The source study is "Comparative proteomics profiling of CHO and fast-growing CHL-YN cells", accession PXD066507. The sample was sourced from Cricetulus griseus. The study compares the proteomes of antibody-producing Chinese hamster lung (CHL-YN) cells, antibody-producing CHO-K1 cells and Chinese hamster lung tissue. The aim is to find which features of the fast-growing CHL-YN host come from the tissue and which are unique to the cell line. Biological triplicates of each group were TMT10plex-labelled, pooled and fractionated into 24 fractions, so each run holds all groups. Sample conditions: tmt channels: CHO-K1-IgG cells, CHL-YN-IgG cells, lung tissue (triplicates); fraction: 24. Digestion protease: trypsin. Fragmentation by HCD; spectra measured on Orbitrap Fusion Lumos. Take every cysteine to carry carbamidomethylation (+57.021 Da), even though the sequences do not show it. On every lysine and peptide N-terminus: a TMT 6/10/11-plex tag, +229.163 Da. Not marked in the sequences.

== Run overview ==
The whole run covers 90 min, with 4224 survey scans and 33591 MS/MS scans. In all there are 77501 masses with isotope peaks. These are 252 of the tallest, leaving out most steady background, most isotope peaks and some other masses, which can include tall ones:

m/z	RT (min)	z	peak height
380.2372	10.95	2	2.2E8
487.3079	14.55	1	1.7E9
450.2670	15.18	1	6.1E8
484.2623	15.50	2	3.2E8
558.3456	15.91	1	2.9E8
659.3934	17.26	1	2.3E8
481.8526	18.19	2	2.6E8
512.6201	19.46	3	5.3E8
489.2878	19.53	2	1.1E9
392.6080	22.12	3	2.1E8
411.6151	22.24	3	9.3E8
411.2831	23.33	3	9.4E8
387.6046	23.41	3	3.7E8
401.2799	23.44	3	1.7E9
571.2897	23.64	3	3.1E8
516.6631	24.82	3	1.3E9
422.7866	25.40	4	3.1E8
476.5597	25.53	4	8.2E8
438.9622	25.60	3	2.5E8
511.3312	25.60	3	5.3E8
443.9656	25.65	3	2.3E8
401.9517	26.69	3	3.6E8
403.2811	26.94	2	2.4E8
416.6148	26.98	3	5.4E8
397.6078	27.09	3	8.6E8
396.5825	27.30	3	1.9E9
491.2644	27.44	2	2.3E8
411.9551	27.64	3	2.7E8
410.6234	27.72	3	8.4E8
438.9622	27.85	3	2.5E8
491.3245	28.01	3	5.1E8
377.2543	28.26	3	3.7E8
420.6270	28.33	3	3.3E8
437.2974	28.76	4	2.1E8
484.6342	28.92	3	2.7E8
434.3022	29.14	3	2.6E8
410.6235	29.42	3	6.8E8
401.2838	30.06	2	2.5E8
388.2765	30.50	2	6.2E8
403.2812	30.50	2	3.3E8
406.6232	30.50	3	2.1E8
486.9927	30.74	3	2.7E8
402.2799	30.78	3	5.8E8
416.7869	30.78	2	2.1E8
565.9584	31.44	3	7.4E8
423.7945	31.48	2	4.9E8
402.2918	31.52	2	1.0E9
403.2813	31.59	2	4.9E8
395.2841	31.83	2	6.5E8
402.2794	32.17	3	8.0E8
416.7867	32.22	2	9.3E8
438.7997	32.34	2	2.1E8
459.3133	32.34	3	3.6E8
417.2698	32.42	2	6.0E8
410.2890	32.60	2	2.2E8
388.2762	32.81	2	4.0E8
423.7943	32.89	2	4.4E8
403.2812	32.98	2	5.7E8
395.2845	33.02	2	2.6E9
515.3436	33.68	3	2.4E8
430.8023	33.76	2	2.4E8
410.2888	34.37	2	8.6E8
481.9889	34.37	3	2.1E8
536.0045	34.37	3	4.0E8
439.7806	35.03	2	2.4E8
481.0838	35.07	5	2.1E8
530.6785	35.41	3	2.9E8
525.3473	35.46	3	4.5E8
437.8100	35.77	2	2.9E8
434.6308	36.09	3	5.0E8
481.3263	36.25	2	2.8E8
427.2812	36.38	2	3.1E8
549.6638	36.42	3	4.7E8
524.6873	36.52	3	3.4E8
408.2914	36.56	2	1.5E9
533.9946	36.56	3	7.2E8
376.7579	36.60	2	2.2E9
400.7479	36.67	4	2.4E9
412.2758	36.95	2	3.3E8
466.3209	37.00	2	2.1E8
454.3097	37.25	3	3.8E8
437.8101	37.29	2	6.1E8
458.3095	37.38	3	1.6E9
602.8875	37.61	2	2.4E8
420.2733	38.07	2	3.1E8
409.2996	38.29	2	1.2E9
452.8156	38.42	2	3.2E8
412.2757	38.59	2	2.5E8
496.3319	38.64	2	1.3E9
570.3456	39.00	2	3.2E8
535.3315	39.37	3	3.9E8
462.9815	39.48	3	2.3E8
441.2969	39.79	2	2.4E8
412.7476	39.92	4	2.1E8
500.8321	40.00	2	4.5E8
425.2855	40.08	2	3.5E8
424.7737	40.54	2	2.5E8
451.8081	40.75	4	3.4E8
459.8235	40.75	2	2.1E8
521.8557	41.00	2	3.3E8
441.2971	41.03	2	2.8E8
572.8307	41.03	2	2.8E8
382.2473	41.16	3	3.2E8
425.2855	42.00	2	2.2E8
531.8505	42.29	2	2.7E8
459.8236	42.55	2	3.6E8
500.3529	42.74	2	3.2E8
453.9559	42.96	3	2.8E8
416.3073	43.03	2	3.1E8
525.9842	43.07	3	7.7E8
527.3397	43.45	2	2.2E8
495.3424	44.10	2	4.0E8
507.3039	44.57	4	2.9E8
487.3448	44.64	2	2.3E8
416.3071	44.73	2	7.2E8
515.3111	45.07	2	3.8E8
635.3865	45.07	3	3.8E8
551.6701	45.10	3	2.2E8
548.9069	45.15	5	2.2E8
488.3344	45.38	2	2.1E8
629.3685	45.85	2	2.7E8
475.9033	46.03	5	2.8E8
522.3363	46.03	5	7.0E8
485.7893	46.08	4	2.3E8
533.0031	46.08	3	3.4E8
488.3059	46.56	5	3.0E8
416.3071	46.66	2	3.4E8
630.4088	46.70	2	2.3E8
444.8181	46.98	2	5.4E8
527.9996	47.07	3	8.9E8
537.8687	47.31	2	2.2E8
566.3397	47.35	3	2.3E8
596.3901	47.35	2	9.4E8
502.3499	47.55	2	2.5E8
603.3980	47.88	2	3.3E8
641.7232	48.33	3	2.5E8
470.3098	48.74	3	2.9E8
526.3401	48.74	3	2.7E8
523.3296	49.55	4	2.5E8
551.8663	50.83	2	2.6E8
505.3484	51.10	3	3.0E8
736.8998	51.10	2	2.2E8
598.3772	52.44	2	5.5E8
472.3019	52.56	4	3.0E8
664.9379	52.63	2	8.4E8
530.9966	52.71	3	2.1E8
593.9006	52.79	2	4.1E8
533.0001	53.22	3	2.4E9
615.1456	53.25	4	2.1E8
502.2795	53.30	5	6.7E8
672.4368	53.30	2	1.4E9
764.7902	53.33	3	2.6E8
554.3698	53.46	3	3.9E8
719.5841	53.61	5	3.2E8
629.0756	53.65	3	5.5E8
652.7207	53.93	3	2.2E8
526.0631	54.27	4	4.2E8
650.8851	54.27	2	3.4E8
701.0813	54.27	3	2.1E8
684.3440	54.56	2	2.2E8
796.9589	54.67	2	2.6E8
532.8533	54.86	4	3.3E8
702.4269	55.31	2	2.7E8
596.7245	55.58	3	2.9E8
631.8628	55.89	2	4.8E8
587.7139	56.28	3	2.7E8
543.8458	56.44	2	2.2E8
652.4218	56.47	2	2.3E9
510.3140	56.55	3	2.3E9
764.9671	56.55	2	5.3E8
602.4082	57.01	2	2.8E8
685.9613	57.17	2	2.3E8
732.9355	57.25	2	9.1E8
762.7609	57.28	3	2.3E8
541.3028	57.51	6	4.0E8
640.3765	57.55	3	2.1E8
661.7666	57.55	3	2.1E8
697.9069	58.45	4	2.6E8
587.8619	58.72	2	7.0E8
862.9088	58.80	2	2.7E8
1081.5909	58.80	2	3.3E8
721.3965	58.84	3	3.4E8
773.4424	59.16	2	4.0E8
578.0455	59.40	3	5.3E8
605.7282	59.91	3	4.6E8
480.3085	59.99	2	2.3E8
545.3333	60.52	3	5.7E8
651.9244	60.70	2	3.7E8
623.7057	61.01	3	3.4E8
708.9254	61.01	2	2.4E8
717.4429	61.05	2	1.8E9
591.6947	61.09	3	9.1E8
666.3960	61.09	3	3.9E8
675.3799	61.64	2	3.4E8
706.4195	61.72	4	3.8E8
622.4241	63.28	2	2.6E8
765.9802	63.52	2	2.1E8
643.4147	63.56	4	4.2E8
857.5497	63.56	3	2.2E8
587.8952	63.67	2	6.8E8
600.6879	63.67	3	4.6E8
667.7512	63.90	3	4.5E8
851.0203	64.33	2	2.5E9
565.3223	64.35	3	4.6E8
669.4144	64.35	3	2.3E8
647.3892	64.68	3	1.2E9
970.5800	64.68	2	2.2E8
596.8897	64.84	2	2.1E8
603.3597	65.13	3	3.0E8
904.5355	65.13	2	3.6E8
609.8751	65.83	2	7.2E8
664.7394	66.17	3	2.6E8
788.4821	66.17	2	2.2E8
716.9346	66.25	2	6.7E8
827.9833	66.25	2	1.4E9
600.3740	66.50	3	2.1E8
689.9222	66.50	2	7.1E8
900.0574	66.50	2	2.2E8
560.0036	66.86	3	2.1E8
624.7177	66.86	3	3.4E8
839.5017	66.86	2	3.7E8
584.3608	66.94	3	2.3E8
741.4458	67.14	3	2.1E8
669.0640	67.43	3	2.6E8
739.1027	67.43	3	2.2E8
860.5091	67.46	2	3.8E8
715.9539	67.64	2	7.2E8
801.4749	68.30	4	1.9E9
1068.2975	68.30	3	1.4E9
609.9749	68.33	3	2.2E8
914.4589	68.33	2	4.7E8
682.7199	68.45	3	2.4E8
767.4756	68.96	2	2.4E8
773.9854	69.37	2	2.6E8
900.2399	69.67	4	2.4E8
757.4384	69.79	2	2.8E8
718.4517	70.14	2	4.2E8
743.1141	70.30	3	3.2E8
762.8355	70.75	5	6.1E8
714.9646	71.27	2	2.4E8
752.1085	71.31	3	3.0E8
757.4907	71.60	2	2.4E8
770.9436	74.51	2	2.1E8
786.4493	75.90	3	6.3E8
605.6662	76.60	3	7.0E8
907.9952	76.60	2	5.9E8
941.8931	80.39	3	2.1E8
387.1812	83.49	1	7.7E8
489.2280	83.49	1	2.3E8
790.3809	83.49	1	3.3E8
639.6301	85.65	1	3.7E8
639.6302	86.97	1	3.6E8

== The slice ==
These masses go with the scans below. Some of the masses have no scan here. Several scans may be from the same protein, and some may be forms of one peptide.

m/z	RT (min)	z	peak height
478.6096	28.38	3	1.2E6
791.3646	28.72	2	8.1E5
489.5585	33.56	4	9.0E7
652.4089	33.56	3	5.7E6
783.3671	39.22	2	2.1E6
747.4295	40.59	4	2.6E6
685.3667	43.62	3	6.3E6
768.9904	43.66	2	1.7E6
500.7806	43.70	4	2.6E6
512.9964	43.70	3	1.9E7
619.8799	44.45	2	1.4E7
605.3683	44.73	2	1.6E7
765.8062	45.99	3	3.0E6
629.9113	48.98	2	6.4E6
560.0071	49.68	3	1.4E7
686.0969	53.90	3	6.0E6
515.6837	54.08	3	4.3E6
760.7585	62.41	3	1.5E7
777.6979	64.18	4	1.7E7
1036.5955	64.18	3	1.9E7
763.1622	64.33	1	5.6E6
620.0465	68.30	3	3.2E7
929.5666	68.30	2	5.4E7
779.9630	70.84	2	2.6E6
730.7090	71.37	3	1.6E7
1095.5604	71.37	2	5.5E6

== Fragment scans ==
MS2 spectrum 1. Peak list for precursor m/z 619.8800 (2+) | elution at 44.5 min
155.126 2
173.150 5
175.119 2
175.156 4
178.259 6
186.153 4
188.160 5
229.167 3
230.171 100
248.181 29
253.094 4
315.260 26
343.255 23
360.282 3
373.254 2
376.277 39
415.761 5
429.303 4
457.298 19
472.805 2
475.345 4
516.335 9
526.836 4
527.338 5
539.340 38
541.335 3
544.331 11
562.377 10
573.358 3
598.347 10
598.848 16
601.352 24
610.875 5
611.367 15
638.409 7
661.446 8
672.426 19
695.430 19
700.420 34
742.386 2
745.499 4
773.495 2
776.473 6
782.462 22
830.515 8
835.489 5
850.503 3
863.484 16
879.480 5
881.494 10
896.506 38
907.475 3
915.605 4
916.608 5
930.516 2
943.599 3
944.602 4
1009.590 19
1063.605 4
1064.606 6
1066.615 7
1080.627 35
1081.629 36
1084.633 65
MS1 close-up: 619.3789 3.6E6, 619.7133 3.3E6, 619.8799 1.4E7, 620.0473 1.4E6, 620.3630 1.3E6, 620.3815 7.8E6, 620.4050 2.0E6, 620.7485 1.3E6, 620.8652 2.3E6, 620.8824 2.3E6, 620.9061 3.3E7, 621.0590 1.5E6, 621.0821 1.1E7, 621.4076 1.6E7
Sequence: LNSGVYK (confidence 0.99)
Protein: Staphylococcal nuclease domain-containing protein (Snd1, A0A9J7JA06)
Assigned peaks: 376.277 -> y1; 539.340 -> y2; 638.409 -> y3; 695.430 -> y4; 782.462 -> y5; 896.506 -> y6; 343.255 -> b1; 457.298 -> b2; 544.331 -> b3; 601.352 -> b4; 700.420 -> b5; 863.484 -> b6; 879.480 -> y6-NH3; 315.260 -> a1; 429.303 -> a2; 516.335 -> a3; 573.358 -> a4; 672.426 -> a5; 835.489 -> a6; 610.875 -> precursor-H2O(2+); 611.367 -> precursor-NH3(2+); 230.171 -> tag ion

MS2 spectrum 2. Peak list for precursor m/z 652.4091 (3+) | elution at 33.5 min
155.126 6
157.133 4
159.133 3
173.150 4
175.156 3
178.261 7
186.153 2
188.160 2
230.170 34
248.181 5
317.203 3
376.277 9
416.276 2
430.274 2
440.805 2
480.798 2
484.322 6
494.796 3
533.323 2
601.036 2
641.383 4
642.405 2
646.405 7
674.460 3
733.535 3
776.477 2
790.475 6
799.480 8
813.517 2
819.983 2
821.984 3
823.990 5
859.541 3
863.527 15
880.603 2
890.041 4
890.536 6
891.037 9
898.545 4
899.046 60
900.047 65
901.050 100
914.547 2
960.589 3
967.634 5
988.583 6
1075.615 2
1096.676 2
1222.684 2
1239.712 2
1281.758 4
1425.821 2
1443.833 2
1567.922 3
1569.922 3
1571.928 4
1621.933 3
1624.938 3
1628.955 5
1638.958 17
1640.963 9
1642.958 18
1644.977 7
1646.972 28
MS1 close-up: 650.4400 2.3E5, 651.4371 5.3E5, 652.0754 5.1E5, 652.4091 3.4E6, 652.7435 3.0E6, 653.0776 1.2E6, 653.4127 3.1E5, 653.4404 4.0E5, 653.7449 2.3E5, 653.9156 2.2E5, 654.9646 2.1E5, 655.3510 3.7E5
Sequence: SKGQESFKK (confidence 0.90)
Protein: Nucleophosmin (LOC100761791, A0A8C2LDB4)
Assigned peaks: 376.277 -> y1; 733.535 -> y2; 880.603 -> y3; 440.805 -> y3(2+); 967.634 -> y4; 484.322 -> y4(2+); 1096.676 -> y5; 1281.758 -> y7; 641.383 -> y7(2+); 317.203 -> b1; 674.460 -> b2; 859.541 -> b4; 430.274 -> b4(2+); 988.583 -> b5; 494.796 -> b5(2+); 1075.615 -> b6; 1222.684 -> b7; 790.475 -> b8(2+); 960.589 -> a5; 646.405 -> precursor-H2O(3+); 230.170 -> tag ion

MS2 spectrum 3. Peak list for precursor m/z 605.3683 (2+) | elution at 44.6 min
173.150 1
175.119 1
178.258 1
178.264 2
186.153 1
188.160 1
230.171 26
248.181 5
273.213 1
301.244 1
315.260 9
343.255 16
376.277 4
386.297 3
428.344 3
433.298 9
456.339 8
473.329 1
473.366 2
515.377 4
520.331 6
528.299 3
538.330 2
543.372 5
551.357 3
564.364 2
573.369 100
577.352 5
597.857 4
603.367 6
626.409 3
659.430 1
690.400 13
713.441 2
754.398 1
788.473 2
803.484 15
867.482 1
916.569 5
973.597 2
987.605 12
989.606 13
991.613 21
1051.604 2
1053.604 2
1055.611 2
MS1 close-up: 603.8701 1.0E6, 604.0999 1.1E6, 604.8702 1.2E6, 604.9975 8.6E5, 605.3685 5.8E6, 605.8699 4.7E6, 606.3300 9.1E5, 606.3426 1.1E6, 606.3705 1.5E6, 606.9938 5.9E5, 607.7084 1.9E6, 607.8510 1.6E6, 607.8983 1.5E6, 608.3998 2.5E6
Sequence: LLSM(+15.99)SGK (confidence 0.99)
Protein: Nucleophosmin (LOC100761791, A0A8C2LDB4)
Assigned peaks: 376.277 -> y1; 433.298 -> y2; 520.331 -> y3; 754.398 -> y5; 867.482 -> y6; 343.255 -> b1; 456.339 -> b2; 543.372 -> b3; 603.367 -> y4-CH4SO; 690.400 -> y5-CH4SO; 803.484 -> y6-CH4SO; 626.409 -> b4-CH4SO; 713.441 -> b5-CH4SO; 315.260 -> a1; 428.344 -> a2; 515.377 -> a3; 573.369 -> precursor-CH4SO(2+); 230.171 -> tag ion

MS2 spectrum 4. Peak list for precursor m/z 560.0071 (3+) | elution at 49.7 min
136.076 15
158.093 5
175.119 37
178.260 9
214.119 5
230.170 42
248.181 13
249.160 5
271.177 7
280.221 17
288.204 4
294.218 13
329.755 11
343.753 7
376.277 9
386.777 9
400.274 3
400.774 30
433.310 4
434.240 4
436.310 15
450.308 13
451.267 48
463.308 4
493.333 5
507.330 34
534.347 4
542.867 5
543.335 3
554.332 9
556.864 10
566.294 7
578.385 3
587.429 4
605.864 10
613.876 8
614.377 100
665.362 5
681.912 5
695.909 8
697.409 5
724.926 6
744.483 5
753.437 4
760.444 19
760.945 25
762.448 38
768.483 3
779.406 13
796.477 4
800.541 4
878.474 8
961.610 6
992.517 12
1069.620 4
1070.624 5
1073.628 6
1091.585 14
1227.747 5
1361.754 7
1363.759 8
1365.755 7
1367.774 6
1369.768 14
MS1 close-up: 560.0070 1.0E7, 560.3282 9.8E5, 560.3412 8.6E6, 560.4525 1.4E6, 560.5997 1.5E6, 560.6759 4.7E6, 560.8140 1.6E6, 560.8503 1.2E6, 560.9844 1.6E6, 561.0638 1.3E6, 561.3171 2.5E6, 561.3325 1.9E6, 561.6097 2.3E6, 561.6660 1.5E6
Sequence: KVNVNVDYIR (confidence 0.99)
Protein: Staphylococcal nuclease domain-containing protein (Snd1, A0A9J7JA06)
Assigned peaks: 175.119 -> y1; 288.204 -> y2; 451.267 -> y3; 566.294 -> y4; 665.362 -> y5; 779.406 -> y6; 878.474 -> y7; 992.517 -> y8; 1091.585 -> y9; 587.429 -> b1; 294.218 -> b1(2+); 343.753 -> b2(2+); 800.541 -> b3; 400.774 -> b3(2+); 450.308 -> b4(2+); 507.330 -> b5(2+); 556.864 -> b6(2+); 1227.747 -> b7; 614.377 -> b7(2+); 695.909 -> b8(2+); 158.093 -> y1-NH3; 271.177 -> y2-NH3; 434.240 -> y3-NH3; 605.864 -> b7-NH3(2+); 554.332 -> precursor-NH3(3+); 214.119 -> int. VN; 136.076 -> imm. Y; 230.170 -> tag ion

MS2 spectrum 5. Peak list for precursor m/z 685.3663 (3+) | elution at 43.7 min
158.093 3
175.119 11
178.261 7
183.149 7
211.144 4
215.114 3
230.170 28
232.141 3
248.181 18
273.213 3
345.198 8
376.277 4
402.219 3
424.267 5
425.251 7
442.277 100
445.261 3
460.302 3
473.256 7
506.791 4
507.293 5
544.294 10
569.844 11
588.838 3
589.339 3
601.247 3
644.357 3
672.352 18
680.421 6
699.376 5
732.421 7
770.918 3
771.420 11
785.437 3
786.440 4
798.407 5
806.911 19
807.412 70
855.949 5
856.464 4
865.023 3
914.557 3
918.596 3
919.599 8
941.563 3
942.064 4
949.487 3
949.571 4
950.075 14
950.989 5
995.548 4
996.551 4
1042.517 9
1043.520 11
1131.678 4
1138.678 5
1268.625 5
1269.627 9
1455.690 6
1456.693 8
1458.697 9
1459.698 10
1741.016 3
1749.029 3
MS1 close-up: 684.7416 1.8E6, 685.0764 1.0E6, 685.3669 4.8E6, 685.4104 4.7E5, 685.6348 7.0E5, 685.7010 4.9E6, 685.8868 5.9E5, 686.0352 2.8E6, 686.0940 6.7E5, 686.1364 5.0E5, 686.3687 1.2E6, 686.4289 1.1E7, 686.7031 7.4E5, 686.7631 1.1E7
Sequence: DGAAQLARPASETDPLGR (confidence 0.99)
Protein: E3 ubiquitin-protein ligase RNF114 (H671_6g16002, A0A061HYS2)
Assigned peaks: 175.119 -> y1; 232.141 -> y2; 442.277 -> y4; 1042.517 -> y10; 345.198 -> b1; 402.219 -> b2; 473.256 -> b3; 544.294 -> b4; 672.352 -> b5; 785.437 -> b6; 506.791 -> b8(2+); 806.911 -> b14(2+); 158.093 -> y1-NH3; 215.114 -> y2-NH3; 424.267 -> y4-H2O; 425.251 -> y4-NH3; 995.548 -> b8-NH3; 445.261 -> a3; 644.357 -> a5; 601.247 -> int. PASETD; 230.170 -> tag ion; 996.551 -> b8-NH3 iso1; 1043.520 -> y10 iso1

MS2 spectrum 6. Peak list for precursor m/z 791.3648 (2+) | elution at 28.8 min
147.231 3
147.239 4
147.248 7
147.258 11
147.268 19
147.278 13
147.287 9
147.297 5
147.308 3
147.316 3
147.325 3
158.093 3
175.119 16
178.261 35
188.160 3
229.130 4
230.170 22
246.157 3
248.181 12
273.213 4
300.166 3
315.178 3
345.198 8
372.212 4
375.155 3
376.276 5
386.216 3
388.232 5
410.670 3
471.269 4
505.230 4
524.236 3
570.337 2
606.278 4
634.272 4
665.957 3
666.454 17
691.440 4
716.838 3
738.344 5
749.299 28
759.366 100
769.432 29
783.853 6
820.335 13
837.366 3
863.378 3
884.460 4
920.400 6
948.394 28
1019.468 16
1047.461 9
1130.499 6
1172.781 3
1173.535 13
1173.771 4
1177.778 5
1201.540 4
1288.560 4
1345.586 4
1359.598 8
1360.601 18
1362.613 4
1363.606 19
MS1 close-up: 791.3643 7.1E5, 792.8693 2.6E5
Sequence: DCEDAQVM(+15.99)AAAR (confidence 0.99)
Protein: Antigen peptide transporter 2 (H671_1g3227, A0A061IH93)
Assigned peaks: 175.119 -> y1; 246.157 -> y2; 388.232 -> y4; 345.198 -> b1; 505.230 -> b2; 634.272 -> b3; 749.299 -> b4; 820.335 -> b5; 948.394 -> b6; 1047.461 -> b7; 158.093 -> y1-NH3; 229.130 -> y2-NH3; 300.166 -> y3-NH3; 471.269 -> y5-CH4SO; 570.337 -> y6-CH4SO; 769.432 -> y8-CH4SO; 884.460 -> y9-CH4SO; 1173.535 -> y11-CH4SO; 1130.499 -> b8-CH4SO; 1201.540 -> b9-CH4SO; 606.278 -> a3; 920.400 -> a6; 1019.468 -> a7; 759.366 -> precursor-CH4SO(2+); 230.170 -> tag ion

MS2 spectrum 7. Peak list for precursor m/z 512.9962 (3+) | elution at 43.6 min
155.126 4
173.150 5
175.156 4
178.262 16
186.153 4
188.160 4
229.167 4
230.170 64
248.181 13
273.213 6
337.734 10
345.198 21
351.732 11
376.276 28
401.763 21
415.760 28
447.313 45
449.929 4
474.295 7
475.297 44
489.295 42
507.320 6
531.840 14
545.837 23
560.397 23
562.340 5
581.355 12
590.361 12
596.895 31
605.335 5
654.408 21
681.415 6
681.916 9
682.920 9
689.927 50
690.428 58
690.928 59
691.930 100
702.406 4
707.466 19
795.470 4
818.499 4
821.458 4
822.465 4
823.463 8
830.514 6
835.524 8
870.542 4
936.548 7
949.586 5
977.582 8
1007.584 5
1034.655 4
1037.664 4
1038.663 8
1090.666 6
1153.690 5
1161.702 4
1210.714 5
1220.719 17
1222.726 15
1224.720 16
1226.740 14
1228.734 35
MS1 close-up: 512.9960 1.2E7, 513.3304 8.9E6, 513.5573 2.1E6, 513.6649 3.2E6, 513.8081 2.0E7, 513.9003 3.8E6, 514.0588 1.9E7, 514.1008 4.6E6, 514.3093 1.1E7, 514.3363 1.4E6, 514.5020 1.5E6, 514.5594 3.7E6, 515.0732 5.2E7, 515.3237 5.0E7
Sequence: DKQFIAK (confidence 0.99)
Protein: Staphylococcal nuclease domain-containing protein (Snd1, A0A9J7JA06)
Assigned peaks: 376.276 -> y1; 447.313 -> y2; 560.397 -> y3; 707.466 -> y4; 835.524 -> y5; 596.895 -> y6(2+); 345.198 -> b1; 351.732 -> b2(2+); 830.514 -> b3; 415.760 -> b3(2+); 977.582 -> b4; 489.295 -> b4(2+); 1090.666 -> b5; 545.837 -> b5(2+); 1161.702 -> b6; 581.355 -> b6(2+); 818.499 -> y5-NH3; 949.586 -> a4; 507.320 -> precursor-NH3(3+); 230.170 -> tag ion

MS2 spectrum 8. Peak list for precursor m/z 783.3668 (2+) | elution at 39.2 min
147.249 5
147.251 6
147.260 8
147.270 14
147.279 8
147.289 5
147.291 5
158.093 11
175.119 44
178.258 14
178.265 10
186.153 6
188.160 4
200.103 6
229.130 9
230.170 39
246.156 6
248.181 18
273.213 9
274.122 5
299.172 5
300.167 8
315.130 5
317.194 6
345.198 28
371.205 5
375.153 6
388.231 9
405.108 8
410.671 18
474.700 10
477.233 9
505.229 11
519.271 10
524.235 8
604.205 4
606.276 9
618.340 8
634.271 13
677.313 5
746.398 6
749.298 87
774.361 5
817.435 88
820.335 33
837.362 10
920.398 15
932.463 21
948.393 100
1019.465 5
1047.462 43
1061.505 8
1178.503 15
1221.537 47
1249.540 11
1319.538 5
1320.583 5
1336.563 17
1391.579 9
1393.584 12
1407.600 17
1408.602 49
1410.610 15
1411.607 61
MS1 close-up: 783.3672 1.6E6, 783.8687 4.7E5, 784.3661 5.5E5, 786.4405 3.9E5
Relative to scan 6, the neutral mass is about 16.00 Da lighter. Shared peaks include scan 6's b3, b4, b5, b6, b7, y1, y2 and y4.
Sequence: DCEDAQVMAAAR (confidence 0.99)
Protein: Antigen peptide transporter 2 (H671_1g3227, A0A061IH93)
Assigned peaks: 175.119 -> y1; 246.156 -> y2; 317.194 -> y3; 388.231 -> y4; 519.271 -> y5; 618.340 -> y6; 746.398 -> y7; 817.435 -> y8; 932.463 -> y9; 1061.505 -> y10; 1221.537 -> y11; 345.198 -> b1; 505.229 -> b2; 634.271 -> b3; 749.298 -> b4; 820.335 -> b5; 948.393 -> b6; 1047.462 -> b7; 1178.503 -> b8; 1249.540 -> b9; 1320.583 -> b10; 158.093 -> y1-NH3; 229.130 -> y2-NH3; 300.167 -> y3-NH3; 371.205 -> y4-NH3; 477.233 -> a2; 606.276 -> a3; 920.398 -> a6; 1019.465 -> a7; 774.361 -> precursor-H2O(2+); 200.103 -> int. AQ; 274.122 -> int. MAA; 299.172 -> int. AQV; 315.130 -> int. DAQ; 405.108 -> int. CED; 230.170 -> tag ion

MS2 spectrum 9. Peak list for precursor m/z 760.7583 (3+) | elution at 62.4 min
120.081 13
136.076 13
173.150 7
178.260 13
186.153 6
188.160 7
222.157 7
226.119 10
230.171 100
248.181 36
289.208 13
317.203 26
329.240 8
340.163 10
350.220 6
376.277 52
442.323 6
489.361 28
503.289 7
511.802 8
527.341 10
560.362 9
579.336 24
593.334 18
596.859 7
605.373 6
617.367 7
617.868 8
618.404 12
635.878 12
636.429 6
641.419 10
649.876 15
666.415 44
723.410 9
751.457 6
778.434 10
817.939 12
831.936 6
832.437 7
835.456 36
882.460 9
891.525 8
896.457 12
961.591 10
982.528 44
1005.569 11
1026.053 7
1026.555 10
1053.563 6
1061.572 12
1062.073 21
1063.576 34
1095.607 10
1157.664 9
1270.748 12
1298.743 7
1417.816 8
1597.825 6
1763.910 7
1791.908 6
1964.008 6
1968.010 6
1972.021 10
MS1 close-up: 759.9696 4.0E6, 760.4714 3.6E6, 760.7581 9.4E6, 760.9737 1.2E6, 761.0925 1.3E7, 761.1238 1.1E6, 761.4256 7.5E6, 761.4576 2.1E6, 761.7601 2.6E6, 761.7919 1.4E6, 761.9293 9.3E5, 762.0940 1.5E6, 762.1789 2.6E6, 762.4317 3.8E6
Sequence: SPLRPQNYLFGCELK (confidence 0.99)
Protein: Nucleophosmin (LOC100761791, A0A8C2LDB4)
Assigned peaks: 376.277 -> y1; 489.361 -> y2; 618.404 -> y3; 778.434 -> y4; 835.456 -> y5; 982.528 -> y6; 1095.607 -> y7; 1597.825 -> y11; 317.203 -> b1; 527.341 -> b3; 511.802 -> b7(2+); 593.334 -> b8(2+); 1298.743 -> b9; 649.876 -> b9(2+); 723.410 -> b10(2+); 831.936 -> b12(2+); 1791.908 -> b13; 896.457 -> b13(2+); 666.415 -> b4-NH3; 891.525 -> b6-NH3; 1005.569 -> b7-NH3; 503.289 -> b7-NH3(2+); 289.208 -> a1; 1270.748 -> a9; 1763.910 -> a13; 226.119 -> int. PQ; 340.163 -> int. PQN; 120.081 -> imm. F; 136.076 -> imm. Y; 230.171 -> tag ion; 832.437 -> b12(2+) iso1

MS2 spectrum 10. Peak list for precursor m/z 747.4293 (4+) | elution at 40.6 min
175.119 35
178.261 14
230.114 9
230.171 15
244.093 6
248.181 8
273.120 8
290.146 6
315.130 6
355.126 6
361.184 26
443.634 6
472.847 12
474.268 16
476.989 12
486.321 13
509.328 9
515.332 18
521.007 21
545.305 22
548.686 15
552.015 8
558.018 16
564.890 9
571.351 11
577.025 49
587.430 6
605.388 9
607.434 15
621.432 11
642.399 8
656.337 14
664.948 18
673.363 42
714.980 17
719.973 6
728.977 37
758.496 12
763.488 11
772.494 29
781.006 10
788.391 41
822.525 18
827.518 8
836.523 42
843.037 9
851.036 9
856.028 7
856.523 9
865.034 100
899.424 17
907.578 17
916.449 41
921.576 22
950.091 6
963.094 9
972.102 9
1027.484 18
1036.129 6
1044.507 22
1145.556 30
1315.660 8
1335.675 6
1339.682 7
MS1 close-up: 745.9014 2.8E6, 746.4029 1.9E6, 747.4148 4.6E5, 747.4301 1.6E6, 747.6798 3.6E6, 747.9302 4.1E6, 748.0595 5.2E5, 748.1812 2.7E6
Sequence: KKPSISQSQGLTQQDQAIADR (confidence 0.99)
Protein: Abscission/NoCut checkpoint regulator (Zfyve19, G3HYR7)
Assigned peaks: 175.119 -> y1; 290.146 -> y2; 361.184 -> y3; 474.268 -> y4; 545.305 -> y5; 673.363 -> y6; 788.391 -> y7; 916.449 -> y8; 1044.507 -> y9; 1145.556 -> y10; 1315.660 -> y12; 587.430 -> b1; 472.847 -> b2(2+); 564.890 -> b4(2+); 621.432 -> b5(2+); 664.948 -> b6(2+); 443.634 -> b6(3+); 728.977 -> b7(2+); 486.321 -> b7(3+); 772.494 -> b8(2+); 515.332 -> b8(3+); 836.523 -> b9(2+); 558.018 -> b9(3+); 865.034 -> b10(2+); 577.025 -> b10(3+); 921.576 -> b11(2+); 972.102 -> b12(2+); 1036.129 -> b13(2+); 273.120 -> y2-NH3; 656.337 -> y6-NH3; 899.424 -> y8-NH3; 1027.484 -> y9-NH3; 719.973 -> b7-H2O(2+); 763.488 -> b8-H2O(2+); 827.518 -> b9-H2O(2+); 856.028 -> b10-H2O(2+); 856.523 -> b10-NH3(2+); 963.094 -> b12-H2O(2+); 230.114 -> int. TQ; 244.093 -> int. QD; 315.130 -> int. DQA; 230.171 -> tag ion

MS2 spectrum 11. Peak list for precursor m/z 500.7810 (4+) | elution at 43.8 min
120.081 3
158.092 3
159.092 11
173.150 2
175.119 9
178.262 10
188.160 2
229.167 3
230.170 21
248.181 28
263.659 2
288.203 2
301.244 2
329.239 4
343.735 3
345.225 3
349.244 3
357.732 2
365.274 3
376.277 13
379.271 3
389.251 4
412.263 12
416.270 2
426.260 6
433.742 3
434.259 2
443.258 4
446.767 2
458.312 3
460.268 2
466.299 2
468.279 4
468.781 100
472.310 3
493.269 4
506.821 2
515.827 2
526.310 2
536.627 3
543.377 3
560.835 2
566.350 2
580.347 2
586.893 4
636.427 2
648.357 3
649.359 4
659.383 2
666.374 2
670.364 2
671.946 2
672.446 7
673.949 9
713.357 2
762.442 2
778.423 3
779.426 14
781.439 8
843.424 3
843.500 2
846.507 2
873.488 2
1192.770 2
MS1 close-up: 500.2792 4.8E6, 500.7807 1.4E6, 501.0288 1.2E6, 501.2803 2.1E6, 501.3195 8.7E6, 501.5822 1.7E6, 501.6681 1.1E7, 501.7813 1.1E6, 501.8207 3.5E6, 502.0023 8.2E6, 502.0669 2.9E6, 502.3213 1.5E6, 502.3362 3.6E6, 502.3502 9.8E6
Sequence: KGIWSEGNGSHTIR (confidence 0.90)
Protein: Staphylococcal nuclease domain-containing protein (Snd1, A0A9J7JA06)
Assigned peaks: 175.119 -> y1; 288.203 -> y2; 389.251 -> y3; 526.310 -> y4; 263.659 -> y4(2+); 670.364 -> y6; 379.271 -> b3(2+); 472.310 -> b4(2+); 515.827 -> b5(2+); 580.347 -> b6(2+); 158.092 -> y1-NH3; 506.821 -> b5-H2O(2+); 159.092 -> imm. W; 230.170 -> tag ion

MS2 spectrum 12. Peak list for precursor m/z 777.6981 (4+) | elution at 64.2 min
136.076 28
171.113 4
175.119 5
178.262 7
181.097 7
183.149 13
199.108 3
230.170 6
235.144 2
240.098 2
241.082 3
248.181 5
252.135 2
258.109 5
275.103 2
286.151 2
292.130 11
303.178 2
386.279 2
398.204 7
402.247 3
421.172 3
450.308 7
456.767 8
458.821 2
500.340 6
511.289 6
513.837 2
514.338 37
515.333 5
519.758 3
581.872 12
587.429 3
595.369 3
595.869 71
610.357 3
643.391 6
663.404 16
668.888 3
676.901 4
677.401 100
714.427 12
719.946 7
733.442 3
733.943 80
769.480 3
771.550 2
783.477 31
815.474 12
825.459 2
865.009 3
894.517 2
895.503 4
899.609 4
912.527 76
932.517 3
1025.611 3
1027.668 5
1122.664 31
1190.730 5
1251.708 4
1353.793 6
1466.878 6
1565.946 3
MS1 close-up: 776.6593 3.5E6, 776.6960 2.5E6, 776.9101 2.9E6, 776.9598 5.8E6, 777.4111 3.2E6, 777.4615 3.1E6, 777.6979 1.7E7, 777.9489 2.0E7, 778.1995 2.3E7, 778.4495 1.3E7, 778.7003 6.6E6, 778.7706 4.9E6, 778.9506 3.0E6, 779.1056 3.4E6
Sequence: KLAQQYYLVYQEPIPTAQLVQR (confidence 0.99)
Protein: Proteasome subunit alpha type-2 (Psma2, A0A8C2N0W5)
Assigned peaks: 175.119 -> y1; 303.178 -> y2; 402.247 -> y3; 515.333 -> y4; 643.391 -> y5; 714.427 -> y6; 815.474 -> y7; 912.527 -> y8; 456.767 -> y8(2+); 1025.611 -> y9; 1122.664 -> y10; 1251.708 -> y11; 587.429 -> b1; 771.550 -> b3; 386.279 -> b3(2+); 899.609 -> b4; 450.308 -> b4(2+); 1027.668 -> b5; 514.338 -> b5(2+); 1190.730 -> b6; 595.869 -> b6(2+); 1353.793 -> b7; 677.401 -> b7(2+); 1466.878 -> b8; 733.943 -> b8(2+); 1565.946 -> b9; 783.477 -> b9(2+); 865.009 -> b10(2+); 286.151 -> y2-NH3; 894.517 -> y8-H2O; 895.503 -> y8-NH3; 668.888 -> b7-NH3(2+); 171.113 -> int. PT-CO; 181.097 -> int. PT-H2O; 199.108 -> int. PT; 240.098 -> int. QE-H2O; 258.109 -> int. QE; 292.130 -> int. QY; 398.204 -> int. PTAQ; 421.172 -> int. YQE; 511.289 -> int. PTAQL; 610.357 -> int. PTAQLV; 136.076 -> imm. Y; 230.170 -> tag ion

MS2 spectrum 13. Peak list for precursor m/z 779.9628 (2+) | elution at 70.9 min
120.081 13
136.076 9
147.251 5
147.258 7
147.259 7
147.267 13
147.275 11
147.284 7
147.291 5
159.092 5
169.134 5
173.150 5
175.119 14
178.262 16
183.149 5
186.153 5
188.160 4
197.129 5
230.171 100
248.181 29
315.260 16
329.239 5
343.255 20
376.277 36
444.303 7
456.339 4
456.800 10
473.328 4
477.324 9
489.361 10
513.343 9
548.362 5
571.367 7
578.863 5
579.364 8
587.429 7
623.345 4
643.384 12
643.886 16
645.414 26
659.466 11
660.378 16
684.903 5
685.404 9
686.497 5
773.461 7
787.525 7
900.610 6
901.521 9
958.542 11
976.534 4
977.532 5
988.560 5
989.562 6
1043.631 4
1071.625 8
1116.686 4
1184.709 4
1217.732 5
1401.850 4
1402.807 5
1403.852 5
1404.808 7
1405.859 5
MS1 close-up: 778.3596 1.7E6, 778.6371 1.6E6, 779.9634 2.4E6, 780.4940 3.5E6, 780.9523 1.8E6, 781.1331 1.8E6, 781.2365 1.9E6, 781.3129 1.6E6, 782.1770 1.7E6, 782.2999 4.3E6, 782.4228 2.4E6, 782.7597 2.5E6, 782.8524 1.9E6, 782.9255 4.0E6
Sequence: LLDFNSGVPVLR (confidence 0.90)
Protein: [Pyruvate dehydrogenase [acetyl-transferring]]-phosphatase 2, mitochondrial (A0A8C2LH22)
Assigned peaks: 175.119 -> y1; 988.560 -> y9; 343.255 -> b1; 456.339 -> b2; 571.367 -> b3; 976.534 -> b7; 315.260 -> a1; 120.081 -> imm. F; 230.171 -> tag ion; 977.532 -> b7 iso1

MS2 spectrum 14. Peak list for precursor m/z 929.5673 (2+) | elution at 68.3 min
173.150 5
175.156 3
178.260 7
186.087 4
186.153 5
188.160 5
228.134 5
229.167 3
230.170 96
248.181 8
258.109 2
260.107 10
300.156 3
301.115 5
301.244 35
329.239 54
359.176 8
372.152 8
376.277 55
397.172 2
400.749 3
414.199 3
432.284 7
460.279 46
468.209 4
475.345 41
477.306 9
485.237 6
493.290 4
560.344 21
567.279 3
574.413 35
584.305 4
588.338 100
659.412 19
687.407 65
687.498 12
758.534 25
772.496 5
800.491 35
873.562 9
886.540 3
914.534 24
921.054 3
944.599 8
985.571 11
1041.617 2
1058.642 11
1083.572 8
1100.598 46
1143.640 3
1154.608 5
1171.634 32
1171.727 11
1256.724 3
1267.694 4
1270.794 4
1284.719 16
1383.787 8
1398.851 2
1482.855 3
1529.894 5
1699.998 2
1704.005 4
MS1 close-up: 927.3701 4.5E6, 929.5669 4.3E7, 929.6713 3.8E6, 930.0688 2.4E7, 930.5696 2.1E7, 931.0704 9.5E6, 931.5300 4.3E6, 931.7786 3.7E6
Sequence: VMQVLNADAIVVK (confidence 0.99)
Protein: Staphylococcal nuclease domain-containing protein (Snd1, A0A9J7JA06)
Assigned peaks: 376.277 -> y1; 475.345 -> y2; 574.413 -> y3; 687.498 -> y4; 758.534 -> y5; 873.562 -> y6; 944.599 -> y7; 1058.642 -> y8; 1171.727 -> y9; 1270.794 -> y10; 1398.851 -> y11; 1529.894 -> y12; 329.239 -> b1; 460.279 -> b2; 588.338 -> b3; 687.407 -> b4; 800.491 -> b5; 914.534 -> b6; 985.571 -> b7; 1100.598 -> b8; 1171.634 -> b9; 1284.719 -> b10; 1383.787 -> b11; 1482.855 -> b12; 1041.617 -> y8-NH3; 1083.572 -> b8-NH3; 1154.608 -> b9-NH3; 1267.694 -> b10-NH3; 301.244 -> a1; 432.284 -> a2; 560.344 -> a3; 659.412 -> a4; 772.496 -> a5; 886.540 -> a6; 1143.640 -> a9; 1256.724 -> a10; 921.054 -> precursor-NH3(2+); 186.087 -> int. NA; 228.134 -> int. QV; 258.109 -> int. ADA; 260.107 -> int. MQ; 300.156 -> int. DAI; 301.115 -> int. NAD; 359.176 -> int. MQV; 372.152 -> int. NADA; 414.199 -> int. LNAD; 230.170 -> tag ion

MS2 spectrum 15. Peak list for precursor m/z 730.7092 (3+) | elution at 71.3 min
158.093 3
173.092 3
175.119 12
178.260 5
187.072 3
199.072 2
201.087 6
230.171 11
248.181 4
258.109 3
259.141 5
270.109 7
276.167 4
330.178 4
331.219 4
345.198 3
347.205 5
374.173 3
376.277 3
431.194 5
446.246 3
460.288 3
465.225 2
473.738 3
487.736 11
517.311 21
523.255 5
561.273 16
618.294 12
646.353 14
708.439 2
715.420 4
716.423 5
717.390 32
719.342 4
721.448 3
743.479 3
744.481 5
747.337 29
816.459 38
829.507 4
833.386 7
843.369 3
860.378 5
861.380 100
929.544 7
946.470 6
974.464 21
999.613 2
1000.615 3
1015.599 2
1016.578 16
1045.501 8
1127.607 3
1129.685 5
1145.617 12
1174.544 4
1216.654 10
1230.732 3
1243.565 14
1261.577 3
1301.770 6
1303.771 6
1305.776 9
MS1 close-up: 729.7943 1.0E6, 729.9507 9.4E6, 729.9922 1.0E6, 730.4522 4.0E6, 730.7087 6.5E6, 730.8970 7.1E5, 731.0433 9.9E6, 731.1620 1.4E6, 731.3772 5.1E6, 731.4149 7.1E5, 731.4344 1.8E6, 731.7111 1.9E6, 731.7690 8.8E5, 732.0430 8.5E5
Sequence: DTN(+0.98)GENIAESLVAEGLATR (confidence 0.99)
Protein: Staphylococcal nuclease domain-containing protein (Snd1, A0A9J7JA06)
Assigned peaks: 175.119 -> y1; 276.167 -> y2; 347.205 -> y3; 460.288 -> y4; 517.311 -> y5; 646.353 -> y6; 717.390 -> y7; 816.459 -> y8; 929.544 -> y9; 1016.578 -> y10; 1145.617 -> y11; 1216.654 -> y12; 345.198 -> b1; 446.246 -> b2; 561.273 -> b3; 618.294 -> b4; 747.337 -> b5; 861.380 -> b6; 974.464 -> b7; 1045.501 -> b8; 1174.544 -> b9; 1261.577 -> b10; 158.093 -> y1-NH3; 259.141 -> y2-NH3; 330.178 -> y3-NH3; 1127.607 -> y11-H2O; 843.369 -> b6-H2O; 1243.565 -> b10-H2O; 719.342 -> a5; 833.386 -> a6; 946.470 -> a7; 173.092 -> int. AT; 187.072 -> int. GE; 201.087 -> int. AE; 258.109 -> int. AEG; 230.171 -> tag ion

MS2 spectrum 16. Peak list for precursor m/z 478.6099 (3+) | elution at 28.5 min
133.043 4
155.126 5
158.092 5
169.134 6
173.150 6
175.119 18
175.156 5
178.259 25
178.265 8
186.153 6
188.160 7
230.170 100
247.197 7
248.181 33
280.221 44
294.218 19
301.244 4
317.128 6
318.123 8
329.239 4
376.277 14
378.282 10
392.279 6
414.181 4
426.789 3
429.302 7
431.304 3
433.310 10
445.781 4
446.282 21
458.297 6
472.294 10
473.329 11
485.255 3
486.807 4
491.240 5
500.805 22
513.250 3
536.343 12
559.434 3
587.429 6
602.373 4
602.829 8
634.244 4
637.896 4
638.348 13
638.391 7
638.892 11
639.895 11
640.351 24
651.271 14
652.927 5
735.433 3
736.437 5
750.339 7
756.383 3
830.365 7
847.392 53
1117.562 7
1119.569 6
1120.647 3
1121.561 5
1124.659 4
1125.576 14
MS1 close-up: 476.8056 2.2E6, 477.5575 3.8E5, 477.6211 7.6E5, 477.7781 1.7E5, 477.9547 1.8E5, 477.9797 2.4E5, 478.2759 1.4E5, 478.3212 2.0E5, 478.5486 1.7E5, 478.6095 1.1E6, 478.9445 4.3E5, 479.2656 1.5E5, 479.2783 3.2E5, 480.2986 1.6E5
Sequence: KPVCGVCR (confidence 0.99)
Protein: E3 ubiquitin-protein ligase RNF114 (H671_6g16002, A0A061HYS2)
Assigned peaks: 175.119 -> y1; 491.240 -> y4; 651.271 -> y5; 750.339 -> y6; 847.392 -> y7; 587.429 -> b1; 294.218 -> b1(2+); 392.279 -> b3(2+); 472.294 -> b4(2+); 500.805 -> b5(2+); 158.092 -> y1-NH3; 318.123 -> y2-NH3; 634.244 -> y5-NH3; 830.365 -> y7-NH3; 559.434 -> a1; 317.128 -> int. VCG; 414.181 -> int. PVCG; 513.250 -> int. PVCGV; 133.043 -> imm. C(cam); 230.170 -> tag ion

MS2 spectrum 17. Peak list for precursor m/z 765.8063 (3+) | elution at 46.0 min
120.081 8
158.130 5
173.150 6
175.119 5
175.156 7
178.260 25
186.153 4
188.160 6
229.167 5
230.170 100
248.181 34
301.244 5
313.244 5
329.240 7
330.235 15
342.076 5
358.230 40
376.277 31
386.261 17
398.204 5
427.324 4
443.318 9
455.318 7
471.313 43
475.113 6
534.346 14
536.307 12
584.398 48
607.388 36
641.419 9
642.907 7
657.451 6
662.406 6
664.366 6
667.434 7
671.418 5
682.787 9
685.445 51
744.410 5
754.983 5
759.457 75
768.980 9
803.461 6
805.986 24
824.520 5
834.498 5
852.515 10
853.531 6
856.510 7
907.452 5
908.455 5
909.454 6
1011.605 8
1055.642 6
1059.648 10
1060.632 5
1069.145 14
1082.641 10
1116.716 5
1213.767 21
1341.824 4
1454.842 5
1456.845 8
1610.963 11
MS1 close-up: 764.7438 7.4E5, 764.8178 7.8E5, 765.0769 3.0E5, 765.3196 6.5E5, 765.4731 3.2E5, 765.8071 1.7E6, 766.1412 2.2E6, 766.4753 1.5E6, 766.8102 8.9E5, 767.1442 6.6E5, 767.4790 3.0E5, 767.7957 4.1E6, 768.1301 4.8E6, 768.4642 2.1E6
Sequence: QLLTPATGAPKPQGTK (confidence 0.99)
Protein: DNA-directed RNA polymerase subunit (Polr1a, A0A9J7GIK1)
Assigned peaks: 376.277 -> y1; 534.346 -> y3; 662.406 -> y4; 759.457 -> y5; 1116.716 -> y6; 1213.767 -> y7; 607.388 -> y7(2+); 642.907 -> y8(2+); 1341.824 -> y9; 671.418 -> y9(2+); 1610.963 -> y12; 805.986 -> y12(2+); 856.510 -> y13(2+); 358.230 -> b1; 471.313 -> b2; 584.398 -> b3; 685.445 -> b4; 853.531 -> b6; 1011.605 -> b8; 1082.641 -> b9; 768.980 -> b11(2+); 667.434 -> b4-H2O; 330.235 -> a1; 443.318 -> a2; 657.451 -> a4; 398.204 -> int. PATGA; 427.324 -> int. PK-CO; 455.318 -> int. PK; 230.170 -> tag ion

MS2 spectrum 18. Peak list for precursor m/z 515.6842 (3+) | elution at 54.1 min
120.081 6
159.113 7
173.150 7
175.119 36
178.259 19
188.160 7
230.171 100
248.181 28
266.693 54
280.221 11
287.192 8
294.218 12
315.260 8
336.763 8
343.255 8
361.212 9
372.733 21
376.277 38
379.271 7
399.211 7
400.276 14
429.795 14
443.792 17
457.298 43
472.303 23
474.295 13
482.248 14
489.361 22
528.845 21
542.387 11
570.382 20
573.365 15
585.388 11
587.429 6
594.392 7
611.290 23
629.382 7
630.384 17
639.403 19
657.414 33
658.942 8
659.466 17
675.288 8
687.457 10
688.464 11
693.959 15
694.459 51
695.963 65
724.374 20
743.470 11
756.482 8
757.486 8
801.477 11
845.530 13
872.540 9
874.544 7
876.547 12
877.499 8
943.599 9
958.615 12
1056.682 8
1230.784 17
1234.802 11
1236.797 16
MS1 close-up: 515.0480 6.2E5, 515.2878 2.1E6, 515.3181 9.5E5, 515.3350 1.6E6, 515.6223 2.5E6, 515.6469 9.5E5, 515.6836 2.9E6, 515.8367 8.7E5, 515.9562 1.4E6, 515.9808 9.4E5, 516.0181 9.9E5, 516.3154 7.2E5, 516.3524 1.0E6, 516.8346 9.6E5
Sequence: KLGEGLLK (confidence 0.99)
Protein: protein-ribulosamine 3-kinase (Fn3krp, G3I453)
Assigned peaks: 376.277 -> y1; 489.361 -> y2; 659.466 -> y4; 845.530 -> y6; 958.615 -> y7; 587.429 -> b1; 294.218 -> b1(2+); 379.271 -> b3(2+); 443.792 -> b4(2+); 943.599 -> b5; 472.303 -> b5(2+); 1056.682 -> b6; 528.845 -> b6(2+); 585.388 -> b7(2+); 230.171 -> tag ion

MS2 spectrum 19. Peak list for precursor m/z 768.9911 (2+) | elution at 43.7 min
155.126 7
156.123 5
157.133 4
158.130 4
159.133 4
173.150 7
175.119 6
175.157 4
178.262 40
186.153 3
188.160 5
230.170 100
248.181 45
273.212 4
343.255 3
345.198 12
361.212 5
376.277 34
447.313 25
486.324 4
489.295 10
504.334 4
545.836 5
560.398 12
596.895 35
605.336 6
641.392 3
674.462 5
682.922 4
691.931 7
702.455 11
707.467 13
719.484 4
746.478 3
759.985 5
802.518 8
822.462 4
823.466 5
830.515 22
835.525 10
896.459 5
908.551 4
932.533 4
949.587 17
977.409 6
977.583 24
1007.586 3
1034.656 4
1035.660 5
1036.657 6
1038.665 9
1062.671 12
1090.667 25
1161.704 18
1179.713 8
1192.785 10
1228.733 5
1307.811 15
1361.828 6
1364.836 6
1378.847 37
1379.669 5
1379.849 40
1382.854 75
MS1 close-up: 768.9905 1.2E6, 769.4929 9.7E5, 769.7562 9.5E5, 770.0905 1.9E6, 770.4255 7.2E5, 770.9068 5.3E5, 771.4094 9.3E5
Same neutral mass as scan 7, at another charge and at about the same time. Recurring here: scan 7's b5(2+), b6, y1, y2, y3, y4, y5 and y6(2+).
Sequence: DKQFIAK (confidence 0.99)
Protein: Staphylococcal nuclease domain-containing protein (Snd1, A0A9J7JA06)
Assigned peaks: 376.277 -> y1; 447.313 -> y2; 560.398 -> y3; 707.467 -> y4; 835.525 -> y5; 1192.785 -> y6; 596.895 -> y6(2+); 345.198 -> b1; 702.455 -> b2; 830.515 -> b3; 977.583 -> b4; 489.295 -> b4(2+); 1090.667 -> b5; 545.836 -> b5(2+); 1161.704 -> b6; 674.462 -> a2; 802.518 -> a3; 949.587 -> a4; 1062.671 -> a5; 759.985 -> precursor-H2O(2+); 746.478 -> int. KQFI; 230.170 -> tag ion

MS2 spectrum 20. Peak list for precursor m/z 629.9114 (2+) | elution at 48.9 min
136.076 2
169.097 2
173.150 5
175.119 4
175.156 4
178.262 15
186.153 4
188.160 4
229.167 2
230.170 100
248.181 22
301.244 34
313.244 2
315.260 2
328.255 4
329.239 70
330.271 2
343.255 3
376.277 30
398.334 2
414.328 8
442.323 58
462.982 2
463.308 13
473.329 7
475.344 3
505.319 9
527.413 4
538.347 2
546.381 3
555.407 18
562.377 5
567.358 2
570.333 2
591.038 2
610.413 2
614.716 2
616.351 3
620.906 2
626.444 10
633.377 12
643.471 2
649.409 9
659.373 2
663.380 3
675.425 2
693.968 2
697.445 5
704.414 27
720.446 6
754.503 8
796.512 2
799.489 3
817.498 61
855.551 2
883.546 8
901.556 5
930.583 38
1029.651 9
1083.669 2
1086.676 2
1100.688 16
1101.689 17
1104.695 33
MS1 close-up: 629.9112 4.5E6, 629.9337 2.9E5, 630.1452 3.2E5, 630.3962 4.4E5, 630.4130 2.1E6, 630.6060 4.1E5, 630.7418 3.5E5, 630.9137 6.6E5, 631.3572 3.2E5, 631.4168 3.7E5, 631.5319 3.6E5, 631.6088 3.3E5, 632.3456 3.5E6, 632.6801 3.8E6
Sequence: VLIAQEK (confidence 0.80)
Assigned peaks: 376.277 -> y1; 505.319 -> y2; 633.377 -> y3; 704.414 -> y4; 817.498 -> y5; 930.583 -> y6; 329.239 -> b1; 442.323 -> b2; 555.407 -> b3; 626.444 -> b4; 754.503 -> b5; 883.546 -> b6; 616.351 -> y3-NH3; 799.489 -> y5-H2O; 301.244 -> a1; 414.328 -> a2; 527.413 -> a3; 855.551 -> a6; 620.906 -> precursor-H2O(2+); 230.170 -> tag ion

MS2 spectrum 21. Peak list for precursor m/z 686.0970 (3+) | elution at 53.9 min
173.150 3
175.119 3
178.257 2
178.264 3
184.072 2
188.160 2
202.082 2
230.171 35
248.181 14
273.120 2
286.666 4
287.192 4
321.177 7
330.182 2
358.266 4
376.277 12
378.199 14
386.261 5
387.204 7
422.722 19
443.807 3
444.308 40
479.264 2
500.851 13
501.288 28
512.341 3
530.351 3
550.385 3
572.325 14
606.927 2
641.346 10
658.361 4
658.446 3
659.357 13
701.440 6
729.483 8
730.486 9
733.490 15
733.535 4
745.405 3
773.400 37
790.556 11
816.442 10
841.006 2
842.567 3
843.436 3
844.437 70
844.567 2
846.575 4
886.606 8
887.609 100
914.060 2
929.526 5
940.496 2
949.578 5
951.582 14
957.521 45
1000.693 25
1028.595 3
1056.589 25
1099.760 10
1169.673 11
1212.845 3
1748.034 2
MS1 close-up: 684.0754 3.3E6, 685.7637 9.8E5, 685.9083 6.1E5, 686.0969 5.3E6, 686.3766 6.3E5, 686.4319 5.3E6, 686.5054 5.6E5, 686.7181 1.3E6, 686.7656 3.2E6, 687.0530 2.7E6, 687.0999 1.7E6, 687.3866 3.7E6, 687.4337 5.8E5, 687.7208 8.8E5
Sequence: GVDASNALVLPGKK (confidence 0.99)
Protein: Activating signal cointegrator 1 complex subunit 3 (Dhx37, A0A8C2MBM7)
Assigned peaks: 376.277 -> y1; 733.535 -> y2; 790.556 -> y3; 887.609 -> y4; 444.308 -> y4(2+); 1000.693 -> y5; 500.851 -> y5(2+); 1099.760 -> y6; 550.385 -> y6(2+); 1212.845 -> y7; 606.927 -> y7(2+); 287.192 -> b1; 386.261 -> b2; 501.288 -> b3; 572.325 -> b4; 659.357 -> b5; 773.400 -> b6; 844.437 -> b7; 957.521 -> b8; 1056.589 -> b9; 1169.673 -> b10; 841.006 -> b13(2+); 641.346 -> b5-H2O; 940.496 -> b8-NH3; 358.266 -> a2; 745.405 -> a6; 816.442 -> a7; 929.526 -> a8; 1028.595 -> a9; 184.072 -> int. SN-H2O; 202.082 -> int. SN; 273.120 -> int. ASN; 512.341 -> int. PGK; 230.171 -> tag ion

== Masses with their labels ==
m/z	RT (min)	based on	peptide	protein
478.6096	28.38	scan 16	KPVCGVCR	E3 ubiquitin-protein ligase RNF114 (A0A061HYS2)
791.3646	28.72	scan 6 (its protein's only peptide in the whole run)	DCEDAQVM(+15.99)AAAR	Antigen peptide transporter 2 (A0A061IH93) (rests on one peptide)
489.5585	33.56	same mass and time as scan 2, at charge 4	SKGQESFKK	Nucleophosmin (A0A8C2LDB4)
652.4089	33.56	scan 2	SKGQESFKK	Nucleophosmin (A0A8C2LDB4)
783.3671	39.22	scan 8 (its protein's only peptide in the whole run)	DCEDAQVMAAAR	Antigen peptide transporter 2 (A0A061IH93) (rests on one peptide)
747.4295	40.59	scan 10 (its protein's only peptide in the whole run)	KKPSISQSQGLTQQDQAIADR	Zfyve19 (rests on one peptide)
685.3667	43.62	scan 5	DGAAQLARPASETDPLGR	E3 ubiquitin-protein ligase RNF114 (A0A061HYS2)
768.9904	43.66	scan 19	DKQFIAK	Snd1
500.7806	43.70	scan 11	KGIWSEGNGSHTIR	Snd1
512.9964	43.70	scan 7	DKQFIAK	Snd1
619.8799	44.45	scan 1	LNSGVYK	Snd1
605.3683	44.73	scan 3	LLSM(+15.99)SGK	Nucleophosmin (A0A8C2LDB4)
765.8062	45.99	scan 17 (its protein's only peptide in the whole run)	QLLTPATGAPKPQGTK	Polr1a (rests on one peptide)
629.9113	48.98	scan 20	VLIAQEK (uncertain)	-
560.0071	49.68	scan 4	KVNVNVDYIR	Snd1
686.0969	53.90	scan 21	GVDASNALVLPGKK	Dhx37
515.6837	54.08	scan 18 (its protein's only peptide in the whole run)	KLGEGLLK	Fn3krp (rests on one peptide)
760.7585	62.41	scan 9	SPLRPQNYLFGCELK	Nucleophosmin (A0A8C2LDB4)
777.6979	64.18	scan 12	KLAQQYYLVYQEPIPTAQLVQR	Psma2
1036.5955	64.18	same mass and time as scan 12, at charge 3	KLAQQYYLVYQEPIPTAQLVQR	Psma2
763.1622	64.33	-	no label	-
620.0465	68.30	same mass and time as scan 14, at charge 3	VMQVLNADAIVVK	Snd1
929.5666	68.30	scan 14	VMQVLNADAIVVK	Snd1
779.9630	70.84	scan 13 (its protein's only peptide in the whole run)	LLDFNSGVPVLR	[Pyruvate dehydrogenase [acetyl-transferring]]-phosphatase 2, mitochondrial (A0A8C2LH22) (rests on one peptide)
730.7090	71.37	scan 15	DTN(+0.98)GENIAESLVAEGLATR	Snd1
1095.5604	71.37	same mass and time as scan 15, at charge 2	DTN(+0.98)GENIAESLVAEGLATR	Snd1

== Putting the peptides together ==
- Scans 1, 4, 7, 11, 14, 15 and 19: 6 peptides of Staphylococcal nuclease domain-containing protein (Snd1, A0A9J7JA06). These scans cover residues 117-135, 161-174, 340-366 and 414-423 of its 921 residues.
- Scans 2, 3 and 9: 3 peptides of Nucleophosmin (LOC100761791, A0A8C2LDB4). These scans cover residues 10-24, 135-141 and 220-228 of its 292 residues.
- Scans 5 and 16: 2 peptides of E3 ubiquitin-protein ligase RNF114 (H671_6g16002, A0A061HYS2). These scans cover residues 10-27 and 62-69 of its 250 residues.